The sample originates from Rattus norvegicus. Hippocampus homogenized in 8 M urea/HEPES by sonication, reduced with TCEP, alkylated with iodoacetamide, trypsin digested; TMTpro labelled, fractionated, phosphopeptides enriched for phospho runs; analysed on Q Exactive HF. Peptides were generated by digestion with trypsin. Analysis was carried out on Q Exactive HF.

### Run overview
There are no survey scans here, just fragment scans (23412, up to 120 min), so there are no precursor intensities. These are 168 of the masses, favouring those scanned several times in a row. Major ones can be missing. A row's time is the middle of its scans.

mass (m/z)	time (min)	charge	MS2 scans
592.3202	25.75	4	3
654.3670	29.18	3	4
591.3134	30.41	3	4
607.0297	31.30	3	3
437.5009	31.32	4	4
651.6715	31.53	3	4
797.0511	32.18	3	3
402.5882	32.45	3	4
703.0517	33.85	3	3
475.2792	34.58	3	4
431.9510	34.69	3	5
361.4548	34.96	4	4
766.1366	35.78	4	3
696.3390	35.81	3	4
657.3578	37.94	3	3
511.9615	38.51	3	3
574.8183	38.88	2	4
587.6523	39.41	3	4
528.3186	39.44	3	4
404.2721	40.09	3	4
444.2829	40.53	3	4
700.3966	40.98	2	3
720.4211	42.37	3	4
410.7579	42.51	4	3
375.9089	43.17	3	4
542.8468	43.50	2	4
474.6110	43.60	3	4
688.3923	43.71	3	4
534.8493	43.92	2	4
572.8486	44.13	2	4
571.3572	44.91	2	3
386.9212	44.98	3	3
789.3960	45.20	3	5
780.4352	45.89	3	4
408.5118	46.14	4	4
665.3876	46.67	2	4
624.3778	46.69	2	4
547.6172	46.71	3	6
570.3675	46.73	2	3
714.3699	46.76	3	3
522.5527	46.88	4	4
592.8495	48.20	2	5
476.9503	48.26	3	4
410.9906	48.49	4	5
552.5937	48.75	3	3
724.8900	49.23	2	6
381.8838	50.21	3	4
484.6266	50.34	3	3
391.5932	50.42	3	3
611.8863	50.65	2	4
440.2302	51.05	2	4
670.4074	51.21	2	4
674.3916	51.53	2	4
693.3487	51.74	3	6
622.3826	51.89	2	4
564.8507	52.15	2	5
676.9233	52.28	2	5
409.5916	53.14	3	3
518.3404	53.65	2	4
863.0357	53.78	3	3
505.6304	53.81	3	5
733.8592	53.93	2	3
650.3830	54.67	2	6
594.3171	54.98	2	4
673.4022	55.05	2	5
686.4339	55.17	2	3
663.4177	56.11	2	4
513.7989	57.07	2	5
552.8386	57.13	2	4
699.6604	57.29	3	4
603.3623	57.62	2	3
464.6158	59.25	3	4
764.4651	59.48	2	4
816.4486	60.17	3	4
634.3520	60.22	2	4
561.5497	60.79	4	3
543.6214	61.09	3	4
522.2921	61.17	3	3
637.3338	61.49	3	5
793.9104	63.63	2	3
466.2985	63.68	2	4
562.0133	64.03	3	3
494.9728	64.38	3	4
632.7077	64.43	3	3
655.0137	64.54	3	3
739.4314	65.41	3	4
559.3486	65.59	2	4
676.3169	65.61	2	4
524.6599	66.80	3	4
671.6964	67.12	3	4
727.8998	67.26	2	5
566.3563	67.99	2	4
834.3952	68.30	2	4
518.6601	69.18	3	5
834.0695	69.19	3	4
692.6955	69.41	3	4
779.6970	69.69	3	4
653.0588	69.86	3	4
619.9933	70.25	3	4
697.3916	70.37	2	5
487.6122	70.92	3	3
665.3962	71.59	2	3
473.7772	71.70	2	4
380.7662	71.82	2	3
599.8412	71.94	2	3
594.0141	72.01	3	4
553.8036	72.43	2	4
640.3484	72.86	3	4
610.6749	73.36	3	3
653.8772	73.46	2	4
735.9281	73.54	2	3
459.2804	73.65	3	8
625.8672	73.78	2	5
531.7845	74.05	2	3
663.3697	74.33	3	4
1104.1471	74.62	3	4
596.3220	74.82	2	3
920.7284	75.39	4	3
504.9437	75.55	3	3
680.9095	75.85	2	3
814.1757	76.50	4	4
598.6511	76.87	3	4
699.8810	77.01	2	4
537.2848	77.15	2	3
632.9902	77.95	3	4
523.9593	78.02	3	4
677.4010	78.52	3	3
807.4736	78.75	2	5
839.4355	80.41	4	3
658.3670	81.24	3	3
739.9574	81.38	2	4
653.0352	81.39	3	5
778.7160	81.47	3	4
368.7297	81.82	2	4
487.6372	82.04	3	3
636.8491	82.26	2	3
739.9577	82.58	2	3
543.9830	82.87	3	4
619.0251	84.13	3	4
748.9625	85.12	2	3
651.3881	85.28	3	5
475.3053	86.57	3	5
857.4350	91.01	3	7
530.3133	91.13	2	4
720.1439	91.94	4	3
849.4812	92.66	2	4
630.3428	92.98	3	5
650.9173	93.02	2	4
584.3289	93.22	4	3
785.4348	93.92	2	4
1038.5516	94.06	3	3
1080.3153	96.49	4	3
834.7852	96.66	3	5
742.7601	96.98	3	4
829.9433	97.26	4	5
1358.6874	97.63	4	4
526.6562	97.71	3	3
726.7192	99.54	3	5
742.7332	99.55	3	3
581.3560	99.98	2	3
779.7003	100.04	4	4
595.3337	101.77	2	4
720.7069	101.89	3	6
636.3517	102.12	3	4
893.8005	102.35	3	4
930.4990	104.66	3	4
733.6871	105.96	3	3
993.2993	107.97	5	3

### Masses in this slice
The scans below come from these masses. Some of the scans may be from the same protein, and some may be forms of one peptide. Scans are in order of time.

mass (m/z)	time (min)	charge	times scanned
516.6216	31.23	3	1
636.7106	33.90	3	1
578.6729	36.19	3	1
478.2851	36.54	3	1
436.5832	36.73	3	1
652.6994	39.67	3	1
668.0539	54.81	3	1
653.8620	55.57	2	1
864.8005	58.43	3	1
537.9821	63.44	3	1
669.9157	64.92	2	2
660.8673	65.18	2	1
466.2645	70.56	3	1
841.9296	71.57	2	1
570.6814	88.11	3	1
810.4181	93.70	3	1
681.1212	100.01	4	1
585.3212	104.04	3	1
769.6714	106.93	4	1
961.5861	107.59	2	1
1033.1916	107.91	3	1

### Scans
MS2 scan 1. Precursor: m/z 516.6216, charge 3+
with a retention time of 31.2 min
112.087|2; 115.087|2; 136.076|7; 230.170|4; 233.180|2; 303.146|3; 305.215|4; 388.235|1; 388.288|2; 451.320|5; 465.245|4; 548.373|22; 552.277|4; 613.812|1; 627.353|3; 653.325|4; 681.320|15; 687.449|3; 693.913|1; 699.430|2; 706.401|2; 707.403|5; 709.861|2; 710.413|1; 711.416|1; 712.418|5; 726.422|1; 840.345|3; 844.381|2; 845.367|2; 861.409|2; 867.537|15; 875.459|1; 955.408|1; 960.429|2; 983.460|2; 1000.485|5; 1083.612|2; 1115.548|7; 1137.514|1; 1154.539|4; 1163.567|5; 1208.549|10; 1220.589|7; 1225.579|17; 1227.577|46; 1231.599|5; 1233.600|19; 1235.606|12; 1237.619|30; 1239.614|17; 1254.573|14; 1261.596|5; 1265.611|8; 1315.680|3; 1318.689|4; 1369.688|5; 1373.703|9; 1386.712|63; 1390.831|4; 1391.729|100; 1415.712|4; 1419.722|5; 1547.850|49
Top candidate: [TMTpro]-C[Carbamidomethyl]SEYRPK[TMTpro]
Confidence in the match: 99%
Fragment assignments: 451.320 y(1), 548.373 y(2), 867.537 y(4), 1083.612 y(6), 465.245 b(1), 552.277 b(2), 681.320 b(3), 844.381 b(4), 1000.485 b(5), 687.449 y(3)-NH3, 983.460 b(5)-NH3, 653.325 a(3), 1547.850 precursor, 112.087 immonium R-NH3, 136.076 immonium Y, 305.215 whole tag

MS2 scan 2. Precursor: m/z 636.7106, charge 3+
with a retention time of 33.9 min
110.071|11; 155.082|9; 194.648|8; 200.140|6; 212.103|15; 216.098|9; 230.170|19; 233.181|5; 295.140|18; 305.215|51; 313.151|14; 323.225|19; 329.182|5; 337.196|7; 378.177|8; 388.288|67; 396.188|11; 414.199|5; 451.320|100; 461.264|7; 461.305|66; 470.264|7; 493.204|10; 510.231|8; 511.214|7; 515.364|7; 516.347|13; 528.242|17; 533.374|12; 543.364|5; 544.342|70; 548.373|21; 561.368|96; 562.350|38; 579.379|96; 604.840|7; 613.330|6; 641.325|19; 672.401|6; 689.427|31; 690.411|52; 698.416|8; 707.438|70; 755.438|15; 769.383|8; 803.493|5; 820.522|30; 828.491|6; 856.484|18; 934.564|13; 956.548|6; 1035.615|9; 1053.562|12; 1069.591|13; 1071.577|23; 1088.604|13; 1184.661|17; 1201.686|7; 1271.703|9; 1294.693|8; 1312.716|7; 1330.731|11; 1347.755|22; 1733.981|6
Top candidate: QK[TMTpro]PGGTTNLQQK[TMTpro]
Confidence in the match: 99%
Fragment assignments: 451.320 y(1), 579.379 y(2), 707.438 y(3), 820.522 y(4), 934.564 y(5), 1035.615 y(6), 1347.755 y(10), 561.368 b(2), 1088.604 b(8), 1201.686 b(9), 562.350 y(2)-NH3, 689.427 y(3)-H2O, 690.411 y(3)-NH3, 803.493 y(4)-NH3, 1330.731 y(10)-NH3, 544.342 b(2)-NH3, 698.416 b(4)-NH3, 755.438 b(5)-NH3, 856.484 b(6)-NH3, 956.548 b(7)-H2O, 1071.577 b(8)-NH3, 1184.661 b(9)-NH3, 1312.716 b(10)-NH3, 533.374 a(2), 155.082 int(PG), 212.103 int(PGG), 216.098 int(TN), 313.151 int(PGGT), 329.182 int(TNL), 414.199 int(PGGTT), 528.242 int(PGGTTN), 305.215 whole tag

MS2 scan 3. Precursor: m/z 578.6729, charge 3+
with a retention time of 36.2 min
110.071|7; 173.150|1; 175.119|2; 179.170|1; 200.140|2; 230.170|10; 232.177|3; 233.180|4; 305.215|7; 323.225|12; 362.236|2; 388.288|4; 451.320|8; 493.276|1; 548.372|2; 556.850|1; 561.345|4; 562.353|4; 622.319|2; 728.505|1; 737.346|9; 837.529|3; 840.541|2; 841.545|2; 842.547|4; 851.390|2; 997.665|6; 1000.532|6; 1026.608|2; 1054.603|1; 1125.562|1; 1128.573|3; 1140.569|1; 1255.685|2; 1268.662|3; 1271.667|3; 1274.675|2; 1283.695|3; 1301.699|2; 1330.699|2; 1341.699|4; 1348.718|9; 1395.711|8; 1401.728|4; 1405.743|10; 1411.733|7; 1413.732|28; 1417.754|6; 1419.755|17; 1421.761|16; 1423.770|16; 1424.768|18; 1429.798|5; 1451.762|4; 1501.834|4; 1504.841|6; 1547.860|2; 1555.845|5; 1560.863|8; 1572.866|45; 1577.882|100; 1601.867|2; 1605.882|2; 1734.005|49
Top candidate: [TMTpro]-GMEDNK[TMTpro]K[TMTpro]
Confidence in the match: 90%
Fragment assignments: 451.320 y(1), 997.665 y(3), 556.850 y(4)(2+), 362.236 b(1), 493.276 b(2), 622.319 b(3), 737.346 b(4), 851.390 b(5), 1283.695 b(6), 1734.005 precursor, 305.215 whole tag

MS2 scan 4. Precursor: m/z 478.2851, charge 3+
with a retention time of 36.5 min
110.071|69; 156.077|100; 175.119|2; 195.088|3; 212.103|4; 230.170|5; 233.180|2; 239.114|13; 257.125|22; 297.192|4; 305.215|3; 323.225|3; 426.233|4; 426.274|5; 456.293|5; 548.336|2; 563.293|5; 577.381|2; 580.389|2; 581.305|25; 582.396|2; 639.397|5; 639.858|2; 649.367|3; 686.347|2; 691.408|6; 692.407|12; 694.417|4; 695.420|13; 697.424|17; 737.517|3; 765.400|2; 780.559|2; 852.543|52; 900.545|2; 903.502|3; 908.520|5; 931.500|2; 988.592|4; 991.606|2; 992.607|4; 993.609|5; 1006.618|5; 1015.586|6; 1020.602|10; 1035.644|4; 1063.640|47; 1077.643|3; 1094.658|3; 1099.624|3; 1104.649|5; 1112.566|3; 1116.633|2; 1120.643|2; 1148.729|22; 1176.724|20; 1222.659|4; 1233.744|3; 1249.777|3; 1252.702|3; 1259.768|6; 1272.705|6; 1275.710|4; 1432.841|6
Top candidate: [TMTpro]-K[TMTpro]DTAAYR
Confidence in the match: 40%
Competing matches: another sequence or form 60%
Fragment assignments: 175.119 y(1), 581.305 y(5), 737.517 b(1), 852.543 b(2), 548.336 b(5)(2+), 563.293 y(5)-H2O, 1006.618 b(4)-H2O, 1432.841 precursor, 305.215 whole tag

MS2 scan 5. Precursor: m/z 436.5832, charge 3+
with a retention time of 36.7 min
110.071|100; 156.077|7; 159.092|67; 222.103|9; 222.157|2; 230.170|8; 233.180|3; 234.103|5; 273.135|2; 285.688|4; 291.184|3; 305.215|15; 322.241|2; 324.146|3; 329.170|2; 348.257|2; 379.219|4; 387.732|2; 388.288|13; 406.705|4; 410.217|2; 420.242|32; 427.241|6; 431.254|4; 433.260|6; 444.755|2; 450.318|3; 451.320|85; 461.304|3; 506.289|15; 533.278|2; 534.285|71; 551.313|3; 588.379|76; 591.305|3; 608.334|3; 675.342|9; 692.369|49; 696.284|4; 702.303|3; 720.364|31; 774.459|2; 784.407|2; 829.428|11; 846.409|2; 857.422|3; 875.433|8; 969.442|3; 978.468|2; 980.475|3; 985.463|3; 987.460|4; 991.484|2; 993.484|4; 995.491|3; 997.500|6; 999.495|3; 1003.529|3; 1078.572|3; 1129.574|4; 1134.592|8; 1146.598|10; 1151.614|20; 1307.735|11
Top candidate: no reliable match

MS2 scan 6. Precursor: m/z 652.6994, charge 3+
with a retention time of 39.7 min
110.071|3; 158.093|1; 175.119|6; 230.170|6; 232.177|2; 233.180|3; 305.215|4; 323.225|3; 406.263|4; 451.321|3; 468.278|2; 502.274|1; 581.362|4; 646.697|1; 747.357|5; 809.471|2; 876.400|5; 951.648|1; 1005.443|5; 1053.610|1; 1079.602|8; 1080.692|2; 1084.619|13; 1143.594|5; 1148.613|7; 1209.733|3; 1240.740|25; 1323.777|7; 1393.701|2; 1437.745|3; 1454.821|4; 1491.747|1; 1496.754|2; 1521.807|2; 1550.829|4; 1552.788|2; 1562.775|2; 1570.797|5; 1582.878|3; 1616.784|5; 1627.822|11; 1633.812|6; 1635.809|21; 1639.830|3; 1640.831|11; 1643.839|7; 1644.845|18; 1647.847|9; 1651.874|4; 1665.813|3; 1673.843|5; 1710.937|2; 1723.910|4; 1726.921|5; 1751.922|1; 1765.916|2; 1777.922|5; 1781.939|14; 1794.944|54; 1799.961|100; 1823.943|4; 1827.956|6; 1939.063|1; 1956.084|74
Top candidate: [TMTpro]-TLK[TMTpro]EENMQQAR
Confidence in the match: 90%
Fragment assignments: 175.119 y(1), 502.274 y(4), 747.357 y(6), 876.400 y(7), 1005.443 y(8), 1437.745 y(9), 1550.829 y(10), 406.263 b(1), 951.648 b(3), 1080.692 b(4), 1209.733 b(5), 1323.777 b(6), 1454.821 b(7), 1582.878 b(8), 1710.937 b(9), 158.093 y(1)-NH3, 646.697 precursor-H2O(3+), 1956.084 precursor, 305.215 whole tag

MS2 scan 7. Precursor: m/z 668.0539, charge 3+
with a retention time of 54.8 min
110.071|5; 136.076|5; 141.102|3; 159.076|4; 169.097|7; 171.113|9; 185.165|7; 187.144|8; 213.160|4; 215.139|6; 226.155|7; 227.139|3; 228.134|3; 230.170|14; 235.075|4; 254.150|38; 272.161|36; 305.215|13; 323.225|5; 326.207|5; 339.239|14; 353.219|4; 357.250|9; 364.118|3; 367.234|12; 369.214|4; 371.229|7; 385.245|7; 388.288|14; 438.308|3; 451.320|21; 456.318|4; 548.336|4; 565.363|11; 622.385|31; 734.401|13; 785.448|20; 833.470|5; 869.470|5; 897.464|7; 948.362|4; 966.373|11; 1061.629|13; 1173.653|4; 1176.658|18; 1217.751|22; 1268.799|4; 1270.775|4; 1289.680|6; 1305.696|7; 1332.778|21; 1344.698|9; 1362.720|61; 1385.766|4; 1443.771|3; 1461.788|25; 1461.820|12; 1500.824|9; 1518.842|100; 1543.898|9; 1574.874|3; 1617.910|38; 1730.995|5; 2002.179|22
Top candidate: unidentified

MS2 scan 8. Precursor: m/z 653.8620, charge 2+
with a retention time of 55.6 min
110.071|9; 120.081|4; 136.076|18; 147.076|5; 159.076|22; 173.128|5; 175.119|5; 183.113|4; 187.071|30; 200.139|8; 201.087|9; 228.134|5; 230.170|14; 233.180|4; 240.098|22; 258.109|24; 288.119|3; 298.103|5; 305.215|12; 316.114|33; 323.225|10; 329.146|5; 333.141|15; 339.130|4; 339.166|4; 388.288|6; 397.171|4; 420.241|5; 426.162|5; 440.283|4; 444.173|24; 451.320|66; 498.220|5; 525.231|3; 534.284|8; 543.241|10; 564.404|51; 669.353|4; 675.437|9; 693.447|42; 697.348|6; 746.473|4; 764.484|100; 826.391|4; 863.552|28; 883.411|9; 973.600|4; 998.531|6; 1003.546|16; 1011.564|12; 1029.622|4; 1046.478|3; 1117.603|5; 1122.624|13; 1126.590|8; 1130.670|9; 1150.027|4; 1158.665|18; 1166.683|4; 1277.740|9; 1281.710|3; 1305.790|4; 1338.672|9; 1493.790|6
Top candidate: DAEQVAELK[TMTpro]
Confidence in the match: 99%
Fragment assignments: 451.320 y(1), 564.404 y(2), 693.447 y(3), 764.484 y(4), 863.552 y(5), 187.071 b(2), 316.114 b(3), 444.173 b(4), 543.241 b(5), 675.437 y(3)-H2O, 746.473 y(4)-H2O, 973.600 y(6)-H2O, 298.103 b(3)-H2O, 426.162 b(4)-H2O, 525.231 b(5)-H2O, 159.076 a(2), 288.119 a(3), 200.139 int(QV-CO), 201.087 int(AE), 228.134 int(QV), 240.098 int(EQ-H2O), 258.109 int(EQ), 329.146 int(AEQ), 305.215 whole tag

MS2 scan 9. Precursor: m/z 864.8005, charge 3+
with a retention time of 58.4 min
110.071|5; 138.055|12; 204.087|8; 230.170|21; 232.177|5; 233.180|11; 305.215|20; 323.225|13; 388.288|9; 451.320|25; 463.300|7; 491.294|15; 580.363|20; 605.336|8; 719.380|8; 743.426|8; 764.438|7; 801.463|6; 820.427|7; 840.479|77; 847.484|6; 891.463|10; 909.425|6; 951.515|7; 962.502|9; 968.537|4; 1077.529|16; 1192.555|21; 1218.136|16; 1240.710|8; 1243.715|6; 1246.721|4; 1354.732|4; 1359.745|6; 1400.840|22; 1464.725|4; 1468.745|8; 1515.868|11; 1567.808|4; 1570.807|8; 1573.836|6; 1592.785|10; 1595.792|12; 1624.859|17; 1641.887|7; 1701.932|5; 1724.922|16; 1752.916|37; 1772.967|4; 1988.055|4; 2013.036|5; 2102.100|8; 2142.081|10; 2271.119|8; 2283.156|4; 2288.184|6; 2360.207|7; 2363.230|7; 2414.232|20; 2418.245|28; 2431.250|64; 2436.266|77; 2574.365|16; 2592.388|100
Top candidate: [TMTpro]-WNNTAADDK[TMTpro]QPYEK[TMTpro]
Confidence in the match: 99%
Fragment assignments: 451.320 y(1), 580.363 y(2), 743.426 y(3), 840.479 y(4), 968.537 y(5), 1400.840 y(6), 1515.868 y(7), 1701.932 y(9), 1772.967 y(10), 1988.055 y(12), 2102.100 y(13), 491.294 b(1), 605.336 b(2), 719.380 b(3), 820.427 b(4), 891.463 b(5), 962.502 b(6), 1077.529 b(7), 1192.555 b(8), 1624.859 b(9), 1752.916 b(10), 2013.036 b(12), 2142.081 b(13), 951.515 y(5)-NH3, 463.300 a(1), 1724.922 a(10), 2592.388 precursor, 305.215 whole tag

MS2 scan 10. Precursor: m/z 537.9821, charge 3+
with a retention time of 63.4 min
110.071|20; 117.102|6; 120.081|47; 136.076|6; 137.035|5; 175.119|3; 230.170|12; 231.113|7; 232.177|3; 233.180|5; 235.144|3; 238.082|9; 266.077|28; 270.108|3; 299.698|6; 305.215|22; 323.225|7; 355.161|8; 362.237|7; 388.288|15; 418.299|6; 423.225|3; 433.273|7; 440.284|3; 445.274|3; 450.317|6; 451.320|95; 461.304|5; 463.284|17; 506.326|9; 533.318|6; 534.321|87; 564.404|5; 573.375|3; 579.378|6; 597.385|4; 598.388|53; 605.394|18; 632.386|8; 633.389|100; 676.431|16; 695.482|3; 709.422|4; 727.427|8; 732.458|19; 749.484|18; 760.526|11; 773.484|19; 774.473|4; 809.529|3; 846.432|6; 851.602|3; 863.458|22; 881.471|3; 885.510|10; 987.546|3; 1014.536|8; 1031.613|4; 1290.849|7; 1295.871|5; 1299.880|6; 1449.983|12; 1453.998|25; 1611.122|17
Top candidate: no peptide assigned

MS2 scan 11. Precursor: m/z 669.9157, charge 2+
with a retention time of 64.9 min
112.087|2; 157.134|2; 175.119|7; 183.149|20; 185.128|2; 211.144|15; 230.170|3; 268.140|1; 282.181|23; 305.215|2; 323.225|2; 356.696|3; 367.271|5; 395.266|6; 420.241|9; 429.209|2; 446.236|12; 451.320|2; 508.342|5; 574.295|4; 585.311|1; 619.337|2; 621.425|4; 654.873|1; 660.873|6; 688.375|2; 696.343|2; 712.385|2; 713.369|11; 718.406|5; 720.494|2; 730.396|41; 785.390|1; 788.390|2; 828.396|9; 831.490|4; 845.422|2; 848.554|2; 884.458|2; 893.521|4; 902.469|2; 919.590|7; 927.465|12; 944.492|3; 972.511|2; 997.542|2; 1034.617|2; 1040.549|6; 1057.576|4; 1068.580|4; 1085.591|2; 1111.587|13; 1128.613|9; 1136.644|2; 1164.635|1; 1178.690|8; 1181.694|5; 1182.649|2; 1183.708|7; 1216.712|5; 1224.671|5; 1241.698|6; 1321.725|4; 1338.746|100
Top candidate: [TMTpro]-N[Deamidated]AGAVIGK[TMTpro]
Confidence in the match: 85%
Competing matches: another sequence or form 15%
Fragment assignments: 451.320 y(1), 508.342 y(2), 621.425 y(3), 720.494 y(4), 848.554 y(6), 919.590 y(7), 420.241 b(1), 619.337 b(4), 718.406 b(5), 831.490 b(6), 305.215 whole tag

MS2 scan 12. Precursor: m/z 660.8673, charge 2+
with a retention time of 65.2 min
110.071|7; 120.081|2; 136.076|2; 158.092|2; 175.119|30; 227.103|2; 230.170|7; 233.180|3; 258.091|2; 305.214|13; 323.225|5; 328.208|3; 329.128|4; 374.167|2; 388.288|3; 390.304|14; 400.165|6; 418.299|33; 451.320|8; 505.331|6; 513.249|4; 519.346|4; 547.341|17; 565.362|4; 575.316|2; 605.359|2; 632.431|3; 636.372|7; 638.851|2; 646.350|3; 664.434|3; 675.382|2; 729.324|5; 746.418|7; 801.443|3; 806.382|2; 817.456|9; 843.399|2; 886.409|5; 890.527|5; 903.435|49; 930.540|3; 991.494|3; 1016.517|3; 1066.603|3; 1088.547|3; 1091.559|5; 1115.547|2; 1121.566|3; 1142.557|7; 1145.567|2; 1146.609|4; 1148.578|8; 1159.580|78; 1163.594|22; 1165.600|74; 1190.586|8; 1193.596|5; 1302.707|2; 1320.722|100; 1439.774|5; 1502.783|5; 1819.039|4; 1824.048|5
Top candidate: [TMTpro]-LPC[Carbamidomethyl]AALTDR
Confidence in the match: 99%
Fragment assignments: 175.119 y(1), 575.316 y(5), 646.350 y(6), 806.382 y(7), 903.435 y(8), 418.299 b(1), 675.382 b(3), 746.418 b(4), 817.456 b(5), 930.540 b(6), 1146.609 b(8), 158.092 y(1)-NH3, 374.167 y(3)-NH3, 886.409 y(8)-NH3, 390.304 a(1), 1320.722 precursor, 329.128 int(PC[Carbamidomethyl]A), 400.165 int(PC[Carbamidomethyl]AA), 513.249 int(PC[Carbamidomethyl]AAL), 305.214 whole tag

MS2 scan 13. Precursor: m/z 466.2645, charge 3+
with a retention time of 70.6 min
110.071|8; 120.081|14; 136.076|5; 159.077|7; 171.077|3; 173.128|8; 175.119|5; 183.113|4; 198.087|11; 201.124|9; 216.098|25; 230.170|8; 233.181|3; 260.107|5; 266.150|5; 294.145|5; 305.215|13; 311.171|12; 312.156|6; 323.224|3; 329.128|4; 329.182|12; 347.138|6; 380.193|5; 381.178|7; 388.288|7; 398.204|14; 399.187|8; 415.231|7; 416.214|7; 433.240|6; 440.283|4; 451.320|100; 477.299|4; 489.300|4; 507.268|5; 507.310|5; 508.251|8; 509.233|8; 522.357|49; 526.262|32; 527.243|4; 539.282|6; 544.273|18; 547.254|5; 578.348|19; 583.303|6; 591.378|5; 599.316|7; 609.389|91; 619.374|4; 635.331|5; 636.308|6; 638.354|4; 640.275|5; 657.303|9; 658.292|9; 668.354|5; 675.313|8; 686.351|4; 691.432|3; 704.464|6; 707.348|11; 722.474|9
Top candidate: QSLSQMLSAK[TMTpro]
Confidence in the match: 99%
Fragment assignments: 451.320 y(1), 522.357 y(2), 609.389 y(3), 722.474 y(4), 216.098 b(2), 329.182 b(3), 416.214 b(4), 544.273 b(5), 675.313 b(6), 591.378 y(3)-H2O, 704.464 y(4)-H2O, 198.087 b(2)-H2O, 311.171 b(3)-H2O, 312.156 b(3)-NH3, 398.204 b(4)-H2O, 399.187 b(4)-NH3, 526.262 b(5)-H2O, 527.243 b(5)-NH3, 657.303 b(6)-H2O, 658.292 b(6)-NH3, 159.077 int(SA), 173.128 int(SL-CO), 183.113 int(SL-H2O), 201.124 int(SL), 260.107 int(QM), 329.128 int(SQM-H2O), 347.138 int(SQM), 305.215 whole tag

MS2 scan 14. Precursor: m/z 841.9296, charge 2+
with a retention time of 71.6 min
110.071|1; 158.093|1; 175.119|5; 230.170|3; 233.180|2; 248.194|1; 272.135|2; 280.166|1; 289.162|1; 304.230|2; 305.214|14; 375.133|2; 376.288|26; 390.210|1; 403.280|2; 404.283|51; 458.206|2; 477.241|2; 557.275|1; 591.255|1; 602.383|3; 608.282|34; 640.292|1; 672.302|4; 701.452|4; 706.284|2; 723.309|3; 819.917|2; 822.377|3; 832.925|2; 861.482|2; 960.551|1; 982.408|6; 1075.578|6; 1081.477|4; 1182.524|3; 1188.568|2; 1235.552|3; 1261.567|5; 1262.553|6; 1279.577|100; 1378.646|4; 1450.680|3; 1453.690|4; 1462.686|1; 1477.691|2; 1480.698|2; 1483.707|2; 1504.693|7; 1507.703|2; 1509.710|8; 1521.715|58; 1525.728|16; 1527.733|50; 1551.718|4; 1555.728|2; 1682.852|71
Top candidate: [TMTpro]-VPTVC[Carbamidomethyl]VDMSTNR
Confidence in the match: 99%
Fragment assignments: 175.119 y(1), 289.162 y(2), 390.210 y(3), 477.241 y(4), 608.282 y(5), 723.309 y(6), 822.377 y(7), 982.408 y(8), 1081.477 y(9), 1182.524 y(10), 1279.577 y(11), 640.292 y(11)(2+), 404.283 b(1), 602.383 b(3), 701.452 b(4), 861.482 b(5), 960.551 b(6), 1075.578 b(7), 158.093 y(1)-NH3, 272.135 y(2)-NH3, 591.255 y(5)-NH3, 706.284 y(6)-NH3, 1261.567 y(11)-H2O, 1262.553 y(11)-NH3, 376.288 a(1), 832.925 precursor-H2O(2+), 1682.852 precursor, 375.133 int(C[Carbamidomethyl]VD), 458.206 int(PTVC[Carbamidomethyl]), 557.275 int(PTVC[Carbamidomethyl]V), 672.302 int(PTVC[Carbamidomethyl]VD), 305.214 whole tag

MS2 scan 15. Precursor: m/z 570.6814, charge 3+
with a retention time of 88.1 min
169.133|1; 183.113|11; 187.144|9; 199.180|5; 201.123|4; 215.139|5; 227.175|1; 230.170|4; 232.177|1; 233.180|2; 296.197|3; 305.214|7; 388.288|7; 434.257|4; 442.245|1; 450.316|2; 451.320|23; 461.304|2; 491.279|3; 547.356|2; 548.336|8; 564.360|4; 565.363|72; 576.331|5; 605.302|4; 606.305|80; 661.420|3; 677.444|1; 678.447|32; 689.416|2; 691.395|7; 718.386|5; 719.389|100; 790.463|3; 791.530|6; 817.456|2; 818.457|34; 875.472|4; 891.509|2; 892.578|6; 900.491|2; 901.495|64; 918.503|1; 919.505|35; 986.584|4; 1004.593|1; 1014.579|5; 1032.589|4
Top candidate: [TMTpro]-EGDIVTLINK[TMTpro]
Confidence in the match: 99%
Fragment assignments: 451.320 y(1), 565.363 y(2), 678.447 y(3), 791.530 y(4), 892.578 y(5), 434.257 b(1), 491.279 b(2), 606.305 b(3), 719.389 b(4), 818.457 b(5), 919.505 b(6), 1032.589 b(7), 547.356 y(2)-H2O, 548.336 y(2)-NH3, 661.420 y(3)-NH3, 901.495 b(6)-H2O, 1014.579 b(7)-H2O, 691.395 a(4), 790.463 a(5), 891.509 a(6), 1004.593 a(7), 183.113 int(VT-H2O), 187.144 int(TL-CO), 199.180 int(LI-CO), 201.123 int(VT), 215.139 int(TL), 227.175 int(LI), 305.214 whole tag

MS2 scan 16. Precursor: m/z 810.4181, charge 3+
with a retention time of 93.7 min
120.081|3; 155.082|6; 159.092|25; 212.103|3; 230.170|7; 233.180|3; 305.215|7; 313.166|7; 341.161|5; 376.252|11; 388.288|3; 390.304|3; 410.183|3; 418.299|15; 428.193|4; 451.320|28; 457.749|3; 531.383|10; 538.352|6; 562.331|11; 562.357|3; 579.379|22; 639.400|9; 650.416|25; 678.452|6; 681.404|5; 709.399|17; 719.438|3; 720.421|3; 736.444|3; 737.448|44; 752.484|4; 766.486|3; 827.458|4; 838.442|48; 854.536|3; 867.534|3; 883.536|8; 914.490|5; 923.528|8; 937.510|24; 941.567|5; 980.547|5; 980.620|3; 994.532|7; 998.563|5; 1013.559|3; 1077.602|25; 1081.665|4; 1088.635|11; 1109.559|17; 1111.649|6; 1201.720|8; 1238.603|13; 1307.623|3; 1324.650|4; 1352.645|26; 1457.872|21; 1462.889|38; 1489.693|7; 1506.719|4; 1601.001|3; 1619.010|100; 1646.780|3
Top candidate: [TMTpro]-AWFEVGDENPGWSAQK[TMTpro]
Confidence in the match: 99%
Fragment assignments: 451.320 y(1), 579.379 y(2), 650.416 y(3), 737.448 y(4), 923.528 y(5), 980.547 y(6), 1077.602 y(7), 376.252 b(1), 562.331 b(2), 709.399 b(3), 838.442 b(4), 937.510 b(5), 994.532 b(6), 1109.559 b(7), 1238.603 b(8), 1352.645 b(9), 1506.719 b(11), 562.357 y(2)-NH3, 719.438 y(4)-H2O, 720.421 y(4)-NH3, 1489.693 b(11)-NH3, 681.404 a(3), 1324.650 a(9), 155.082 int(PG), 212.103 int(NP), 341.161 int(PGW), 428.193 int(PGWS), 120.081 immonium F, 159.092 immonium W, 305.215 whole tag

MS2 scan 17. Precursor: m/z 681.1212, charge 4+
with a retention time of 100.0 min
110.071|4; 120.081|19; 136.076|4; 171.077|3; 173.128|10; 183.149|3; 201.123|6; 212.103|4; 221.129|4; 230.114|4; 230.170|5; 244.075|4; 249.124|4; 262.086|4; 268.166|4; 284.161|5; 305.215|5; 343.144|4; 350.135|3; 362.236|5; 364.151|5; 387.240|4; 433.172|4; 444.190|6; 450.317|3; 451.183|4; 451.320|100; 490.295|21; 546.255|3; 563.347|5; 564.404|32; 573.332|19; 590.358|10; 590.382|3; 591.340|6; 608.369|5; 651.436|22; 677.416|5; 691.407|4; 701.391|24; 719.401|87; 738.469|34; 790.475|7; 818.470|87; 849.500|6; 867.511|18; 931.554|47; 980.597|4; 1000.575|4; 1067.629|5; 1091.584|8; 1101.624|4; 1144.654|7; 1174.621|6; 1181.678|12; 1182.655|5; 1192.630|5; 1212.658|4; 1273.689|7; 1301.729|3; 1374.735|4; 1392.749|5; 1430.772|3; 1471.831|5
Top candidate: [TMTpro]-GQTQVLC[Carbamidomethyl]TVTFDSLESSIK[TMTpro]
Confidence in the match: 99%
Fragment assignments: 451.320 y(1), 564.404 y(2), 651.436 y(3), 738.469 y(4), 867.511 y(5), 980.597 y(6), 1067.629 y(7), 1182.655 y(8), 1430.772 y(10), 362.236 b(1), 490.295 b(2), 591.340 b(3), 719.401 b(4), 818.470 b(5), 931.554 b(6), 1091.584 b(7), 1192.630 b(8), 1392.749 b(10), 849.500 y(5)-H2O, 573.332 b(3)-H2O, 701.391 b(4)-H2O, 1174.621 b(8)-H2O, 1273.689 b(9)-H2O, 1374.735 b(10)-H2O, 563.347 a(3), 691.407 a(4), 790.475 a(5), 173.128 int(TV-CO), 201.123 int(TV), 212.103 int(QT-H2O), 221.129 int(TF-CO), 230.114 int(QT), 244.075 int(C[Carbamidomethyl]T-H2O), 249.124 int(TF), 262.086 int(C[Carbamidomethyl]T), 350.135 int(FDS), 364.151 int(TFD), 451.183 int(TFDS), 120.081 immonium F, 305.215 whole tag

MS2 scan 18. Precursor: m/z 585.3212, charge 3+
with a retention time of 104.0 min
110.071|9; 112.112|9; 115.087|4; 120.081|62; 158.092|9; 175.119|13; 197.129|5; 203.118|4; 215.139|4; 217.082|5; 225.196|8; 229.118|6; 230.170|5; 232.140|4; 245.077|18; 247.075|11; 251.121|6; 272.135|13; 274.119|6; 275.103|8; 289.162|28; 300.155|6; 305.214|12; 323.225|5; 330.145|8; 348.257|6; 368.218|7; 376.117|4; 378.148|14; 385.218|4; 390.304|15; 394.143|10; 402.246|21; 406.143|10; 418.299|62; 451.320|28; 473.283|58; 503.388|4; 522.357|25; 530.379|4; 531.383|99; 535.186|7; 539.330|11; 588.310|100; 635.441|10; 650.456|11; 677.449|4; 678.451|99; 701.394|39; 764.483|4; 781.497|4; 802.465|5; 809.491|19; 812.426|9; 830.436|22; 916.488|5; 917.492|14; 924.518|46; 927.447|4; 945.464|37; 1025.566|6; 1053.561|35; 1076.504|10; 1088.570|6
Top candidate: [TMTpro]-IIFMDEIDAIGGR
Confidence in the match: 99%
Fragment assignments: 175.119 y(1), 232.140 y(2), 289.162 y(3), 402.246 y(4), 473.283 y(5), 588.310 y(6), 701.394 y(7), 830.436 y(8), 945.464 y(9), 1076.504 y(10), 418.299 b(1), 531.383 b(2), 678.451 b(3), 809.491 b(4), 924.518 b(5), 1053.561 b(6), 158.092 y(1)-NH3, 272.135 y(3)-NH3, 385.218 y(4)-NH3, 812.426 y(8)-H2O, 927.447 y(9)-H2O, 390.304 a(1), 503.388 a(2), 650.456 a(3), 781.497 a(4), 1025.566 a(6), 217.082 int(DE-CO), 229.118 int(ID), 245.077 int(DE), 247.075 int(MD), 300.155 int(IDA), 376.117 int(MDE), 394.143 int(FMD), 120.081 immonium F, 305.214 whole tag

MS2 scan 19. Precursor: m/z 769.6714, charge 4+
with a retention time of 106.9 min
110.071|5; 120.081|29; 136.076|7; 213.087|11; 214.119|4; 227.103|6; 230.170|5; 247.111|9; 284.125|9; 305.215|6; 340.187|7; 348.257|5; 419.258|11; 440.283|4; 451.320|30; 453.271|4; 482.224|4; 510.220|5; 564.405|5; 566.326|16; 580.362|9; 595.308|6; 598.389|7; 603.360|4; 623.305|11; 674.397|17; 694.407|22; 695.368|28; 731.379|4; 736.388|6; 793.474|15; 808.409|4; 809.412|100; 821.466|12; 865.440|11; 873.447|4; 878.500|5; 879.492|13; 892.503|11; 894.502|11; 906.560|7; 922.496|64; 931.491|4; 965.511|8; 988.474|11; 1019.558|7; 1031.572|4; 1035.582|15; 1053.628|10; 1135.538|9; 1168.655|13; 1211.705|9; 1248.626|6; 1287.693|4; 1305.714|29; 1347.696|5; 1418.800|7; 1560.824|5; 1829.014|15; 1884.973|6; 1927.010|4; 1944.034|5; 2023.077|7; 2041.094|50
Top candidate: [TMTpro]-NFENLIPDAPELIHDFLVNEK[TMTpro]
Confidence in the match: 99%
Fragment assignments: 451.320 y(1), 580.362 y(2), 694.407 y(3), 793.474 y(4), 906.560 y(5), 1053.628 y(6), 1168.655 y(7), 1305.714 y(8), 1418.800 y(9), 879.492 y(12)(2+), 1829.014 y(13), 1944.034 y(14), 2041.094 y(15), 419.258 b(1), 566.326 b(2), 695.368 b(3), 809.412 b(4), 922.496 b(5), 1035.582 b(6), 1287.693 y(8)-H2O, 1927.010 y(14)-NH3, 894.502 a(5), 213.087 int(PD), 214.119 int(VN), 227.103 int(PE), 284.125 int(PDA), 340.187 int(PEL), 453.271 int(PELI), 510.220 int(PDAPE), 623.305 int(PDAPEL), 110.071 immonium H, 120.081 immonium F, 305.215 whole tag

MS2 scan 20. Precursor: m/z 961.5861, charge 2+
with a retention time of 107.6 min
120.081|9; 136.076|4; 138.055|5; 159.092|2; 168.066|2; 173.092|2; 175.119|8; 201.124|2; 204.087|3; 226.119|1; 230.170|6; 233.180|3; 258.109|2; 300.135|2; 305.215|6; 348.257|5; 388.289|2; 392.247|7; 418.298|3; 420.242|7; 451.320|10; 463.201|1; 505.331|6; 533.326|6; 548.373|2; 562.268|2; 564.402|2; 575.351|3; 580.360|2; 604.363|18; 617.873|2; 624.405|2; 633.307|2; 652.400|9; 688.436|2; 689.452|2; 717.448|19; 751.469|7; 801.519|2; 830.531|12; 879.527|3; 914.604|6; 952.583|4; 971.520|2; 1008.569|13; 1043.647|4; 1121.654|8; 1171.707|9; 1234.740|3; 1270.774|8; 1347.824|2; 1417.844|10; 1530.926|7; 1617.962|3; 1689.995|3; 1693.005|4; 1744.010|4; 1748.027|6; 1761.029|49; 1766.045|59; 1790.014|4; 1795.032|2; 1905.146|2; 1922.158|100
Top candidate: [TMTpro]-SLFVQELLLSTLVR
Confidence in the match: 99%
Fragment assignments: 175.119 y(1), 575.351 y(5), 688.436 y(6), 801.519 y(7), 914.604 y(8), 1043.647 y(9), 1171.707 y(10), 1270.774 y(11), 1417.844 y(12), 1530.926 y(13), 392.247 b(1), 505.331 b(2), 652.400 b(3), 751.469 b(4), 879.527 b(5), 1008.569 b(6), 1121.654 b(7), 1234.740 b(8), 1347.824 b(9), 624.405 a(3), 952.583 precursor-H2O(2+), 1922.158 precursor, 120.081 immonium F, 305.215 whole tag

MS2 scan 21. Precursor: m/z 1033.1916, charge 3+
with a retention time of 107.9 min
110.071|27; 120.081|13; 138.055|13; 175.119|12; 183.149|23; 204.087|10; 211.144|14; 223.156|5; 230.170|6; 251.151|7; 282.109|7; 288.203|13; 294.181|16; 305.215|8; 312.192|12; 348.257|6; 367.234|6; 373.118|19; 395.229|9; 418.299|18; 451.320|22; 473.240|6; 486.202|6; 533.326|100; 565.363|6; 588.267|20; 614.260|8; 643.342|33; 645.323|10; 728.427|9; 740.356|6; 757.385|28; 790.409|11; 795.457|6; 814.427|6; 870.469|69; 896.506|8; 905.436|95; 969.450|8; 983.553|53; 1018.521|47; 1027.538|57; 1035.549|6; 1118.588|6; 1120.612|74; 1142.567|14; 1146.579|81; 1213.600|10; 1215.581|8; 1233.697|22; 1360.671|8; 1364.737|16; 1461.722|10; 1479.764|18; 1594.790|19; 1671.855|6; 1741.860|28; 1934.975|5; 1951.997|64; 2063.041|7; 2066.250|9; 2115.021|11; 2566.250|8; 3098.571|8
Top candidate: [TMTpro]-LDPC[Carbamidomethyl]DLQPIFDDMLHILNPEELR
Confidence in the match: 99%
Fragment assignments: 175.119 y(1), 288.203 y(2), 643.342 y(5), 757.385 y(6), 870.469 y(7), 983.553 y(8), 1120.612 y(9), 1233.697 y(10), 1364.737 y(11), 1479.764 y(12), 1594.790 y(13), 1741.860 y(14), 1951.997 y(16), 418.299 b(1), 533.326 b(2), 790.409 b(4), 905.436 b(5), 1018.521 b(6), 1146.579 b(7), 2115.021 b(15), 740.356 y(6)-NH3, 1934.975 y(16)-NH3, 2063.041 y(17)-NH3, 1118.588 a(7), 183.149 int(PI-CO), 211.144 int(PI), 223.156 int(LH-CO), 251.151 int(LH), 373.118 int(DPC[Carbamidomethyl]), 473.240 int(PIFD), 486.202 int(PC[Carbamidomethyl]DL), 588.267 int(PIFDD), 614.260 int(PC[Carbamidomethyl]DLQ), 110.071 immonium H, 120.081 immonium F, 305.215 whole tag

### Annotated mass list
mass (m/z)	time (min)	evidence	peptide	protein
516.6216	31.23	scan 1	[TMTpro]-C[Carbamidomethyl]SEYRPK[TMTpro]	Hmgb1
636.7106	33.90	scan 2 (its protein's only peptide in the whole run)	QK[TMTpro]PGGTTNLQQK[TMTpro]	Prag1 (rests on one peptide)
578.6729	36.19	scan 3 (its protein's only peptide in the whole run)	[TMTpro]-GMEDNK[TMTpro]K[TMTpro]	Ift172 (rests on one peptide)
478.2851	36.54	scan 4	[TMTpro]-K[TMTpro]DTAAYR (only a guess)	a variant or close relative of Hmgb1, if the peptide is right
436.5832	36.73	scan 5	unassigned	-
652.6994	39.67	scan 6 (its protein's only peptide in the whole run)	[TMTpro]-TLK[TMTpro]EENMQQAR	Txlng (rests on one peptide)
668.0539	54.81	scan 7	unassigned	-
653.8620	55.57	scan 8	DAEQVAELK[TMTpro]	Uso1
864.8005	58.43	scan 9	[TMTpro]-WNNTAADDK[TMTpro]QPYEK[TMTpro]	Hmgb1
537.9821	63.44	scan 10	unassigned	-
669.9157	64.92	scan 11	[TMTpro]-N[Deamidated]AGAVIGK[TMTpro]	Hnrnpk
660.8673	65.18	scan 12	[TMTpro]-LPC[Carbamidomethyl]AALTDR	Tnfrsf21
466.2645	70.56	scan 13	QSLSQMLSAK[TMTpro]	Copb1
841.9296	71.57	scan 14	[TMTpro]-VPTVC[Carbamidomethyl]VDMSTNR	Araf
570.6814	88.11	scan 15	[TMTpro]-EGDIVTLINK[TMTpro]	Sh3kbp1
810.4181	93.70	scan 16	[TMTpro]-AWFEVGDENPGWSAQK[TMTpro]	Uso1
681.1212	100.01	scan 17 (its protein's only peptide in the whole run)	[TMTpro]-GQTQVLC[Carbamidomethyl]TVTFDSLESSIK[TMTpro]	Pnpt1 (rests on one peptide)
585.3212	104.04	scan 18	[TMTpro]-IIFMDEIDAIGGR	Psmc6
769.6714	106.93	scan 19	[TMTpro]-NFENLIPDAPELIHDFLVNEK[TMTpro]	Copb1
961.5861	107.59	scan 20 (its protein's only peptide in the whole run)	[TMTpro]-SLFVQELLLSTLVR	Kcmf1 (rests on one peptide)
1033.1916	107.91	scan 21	[TMTpro]-LDPC[Carbamidomethyl]DLQPIFDDMLHILNPEELR	Tnfrsf21

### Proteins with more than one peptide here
- Scans 1 and 9: 2 peptides of High mobility group protein B1 (Hmgb1, P63159). These scans cover residues 106-112 and 133-146 of its 215 residues. Scan 4 may belong here too.
- Scans 8 and 16: 2 peptides of General vesicular transport factor p115 (Uso1, P41542). These scans cover residues 261-276 and 783-791 of its 959 residues.
- Scans 12 and 21: 2 peptides of Tumor necrosis factor receptor superfamily member 21 (Tnfrsf21, D3ZF92). These scans cover residues 121-129 and 591-613 of its 655 residues.
- Scans 13 and 19: 2 peptides of Coatomer subunit beta (Copb1, P23514). These scans cover residues 165-185 and 637-646 of its 953 residues.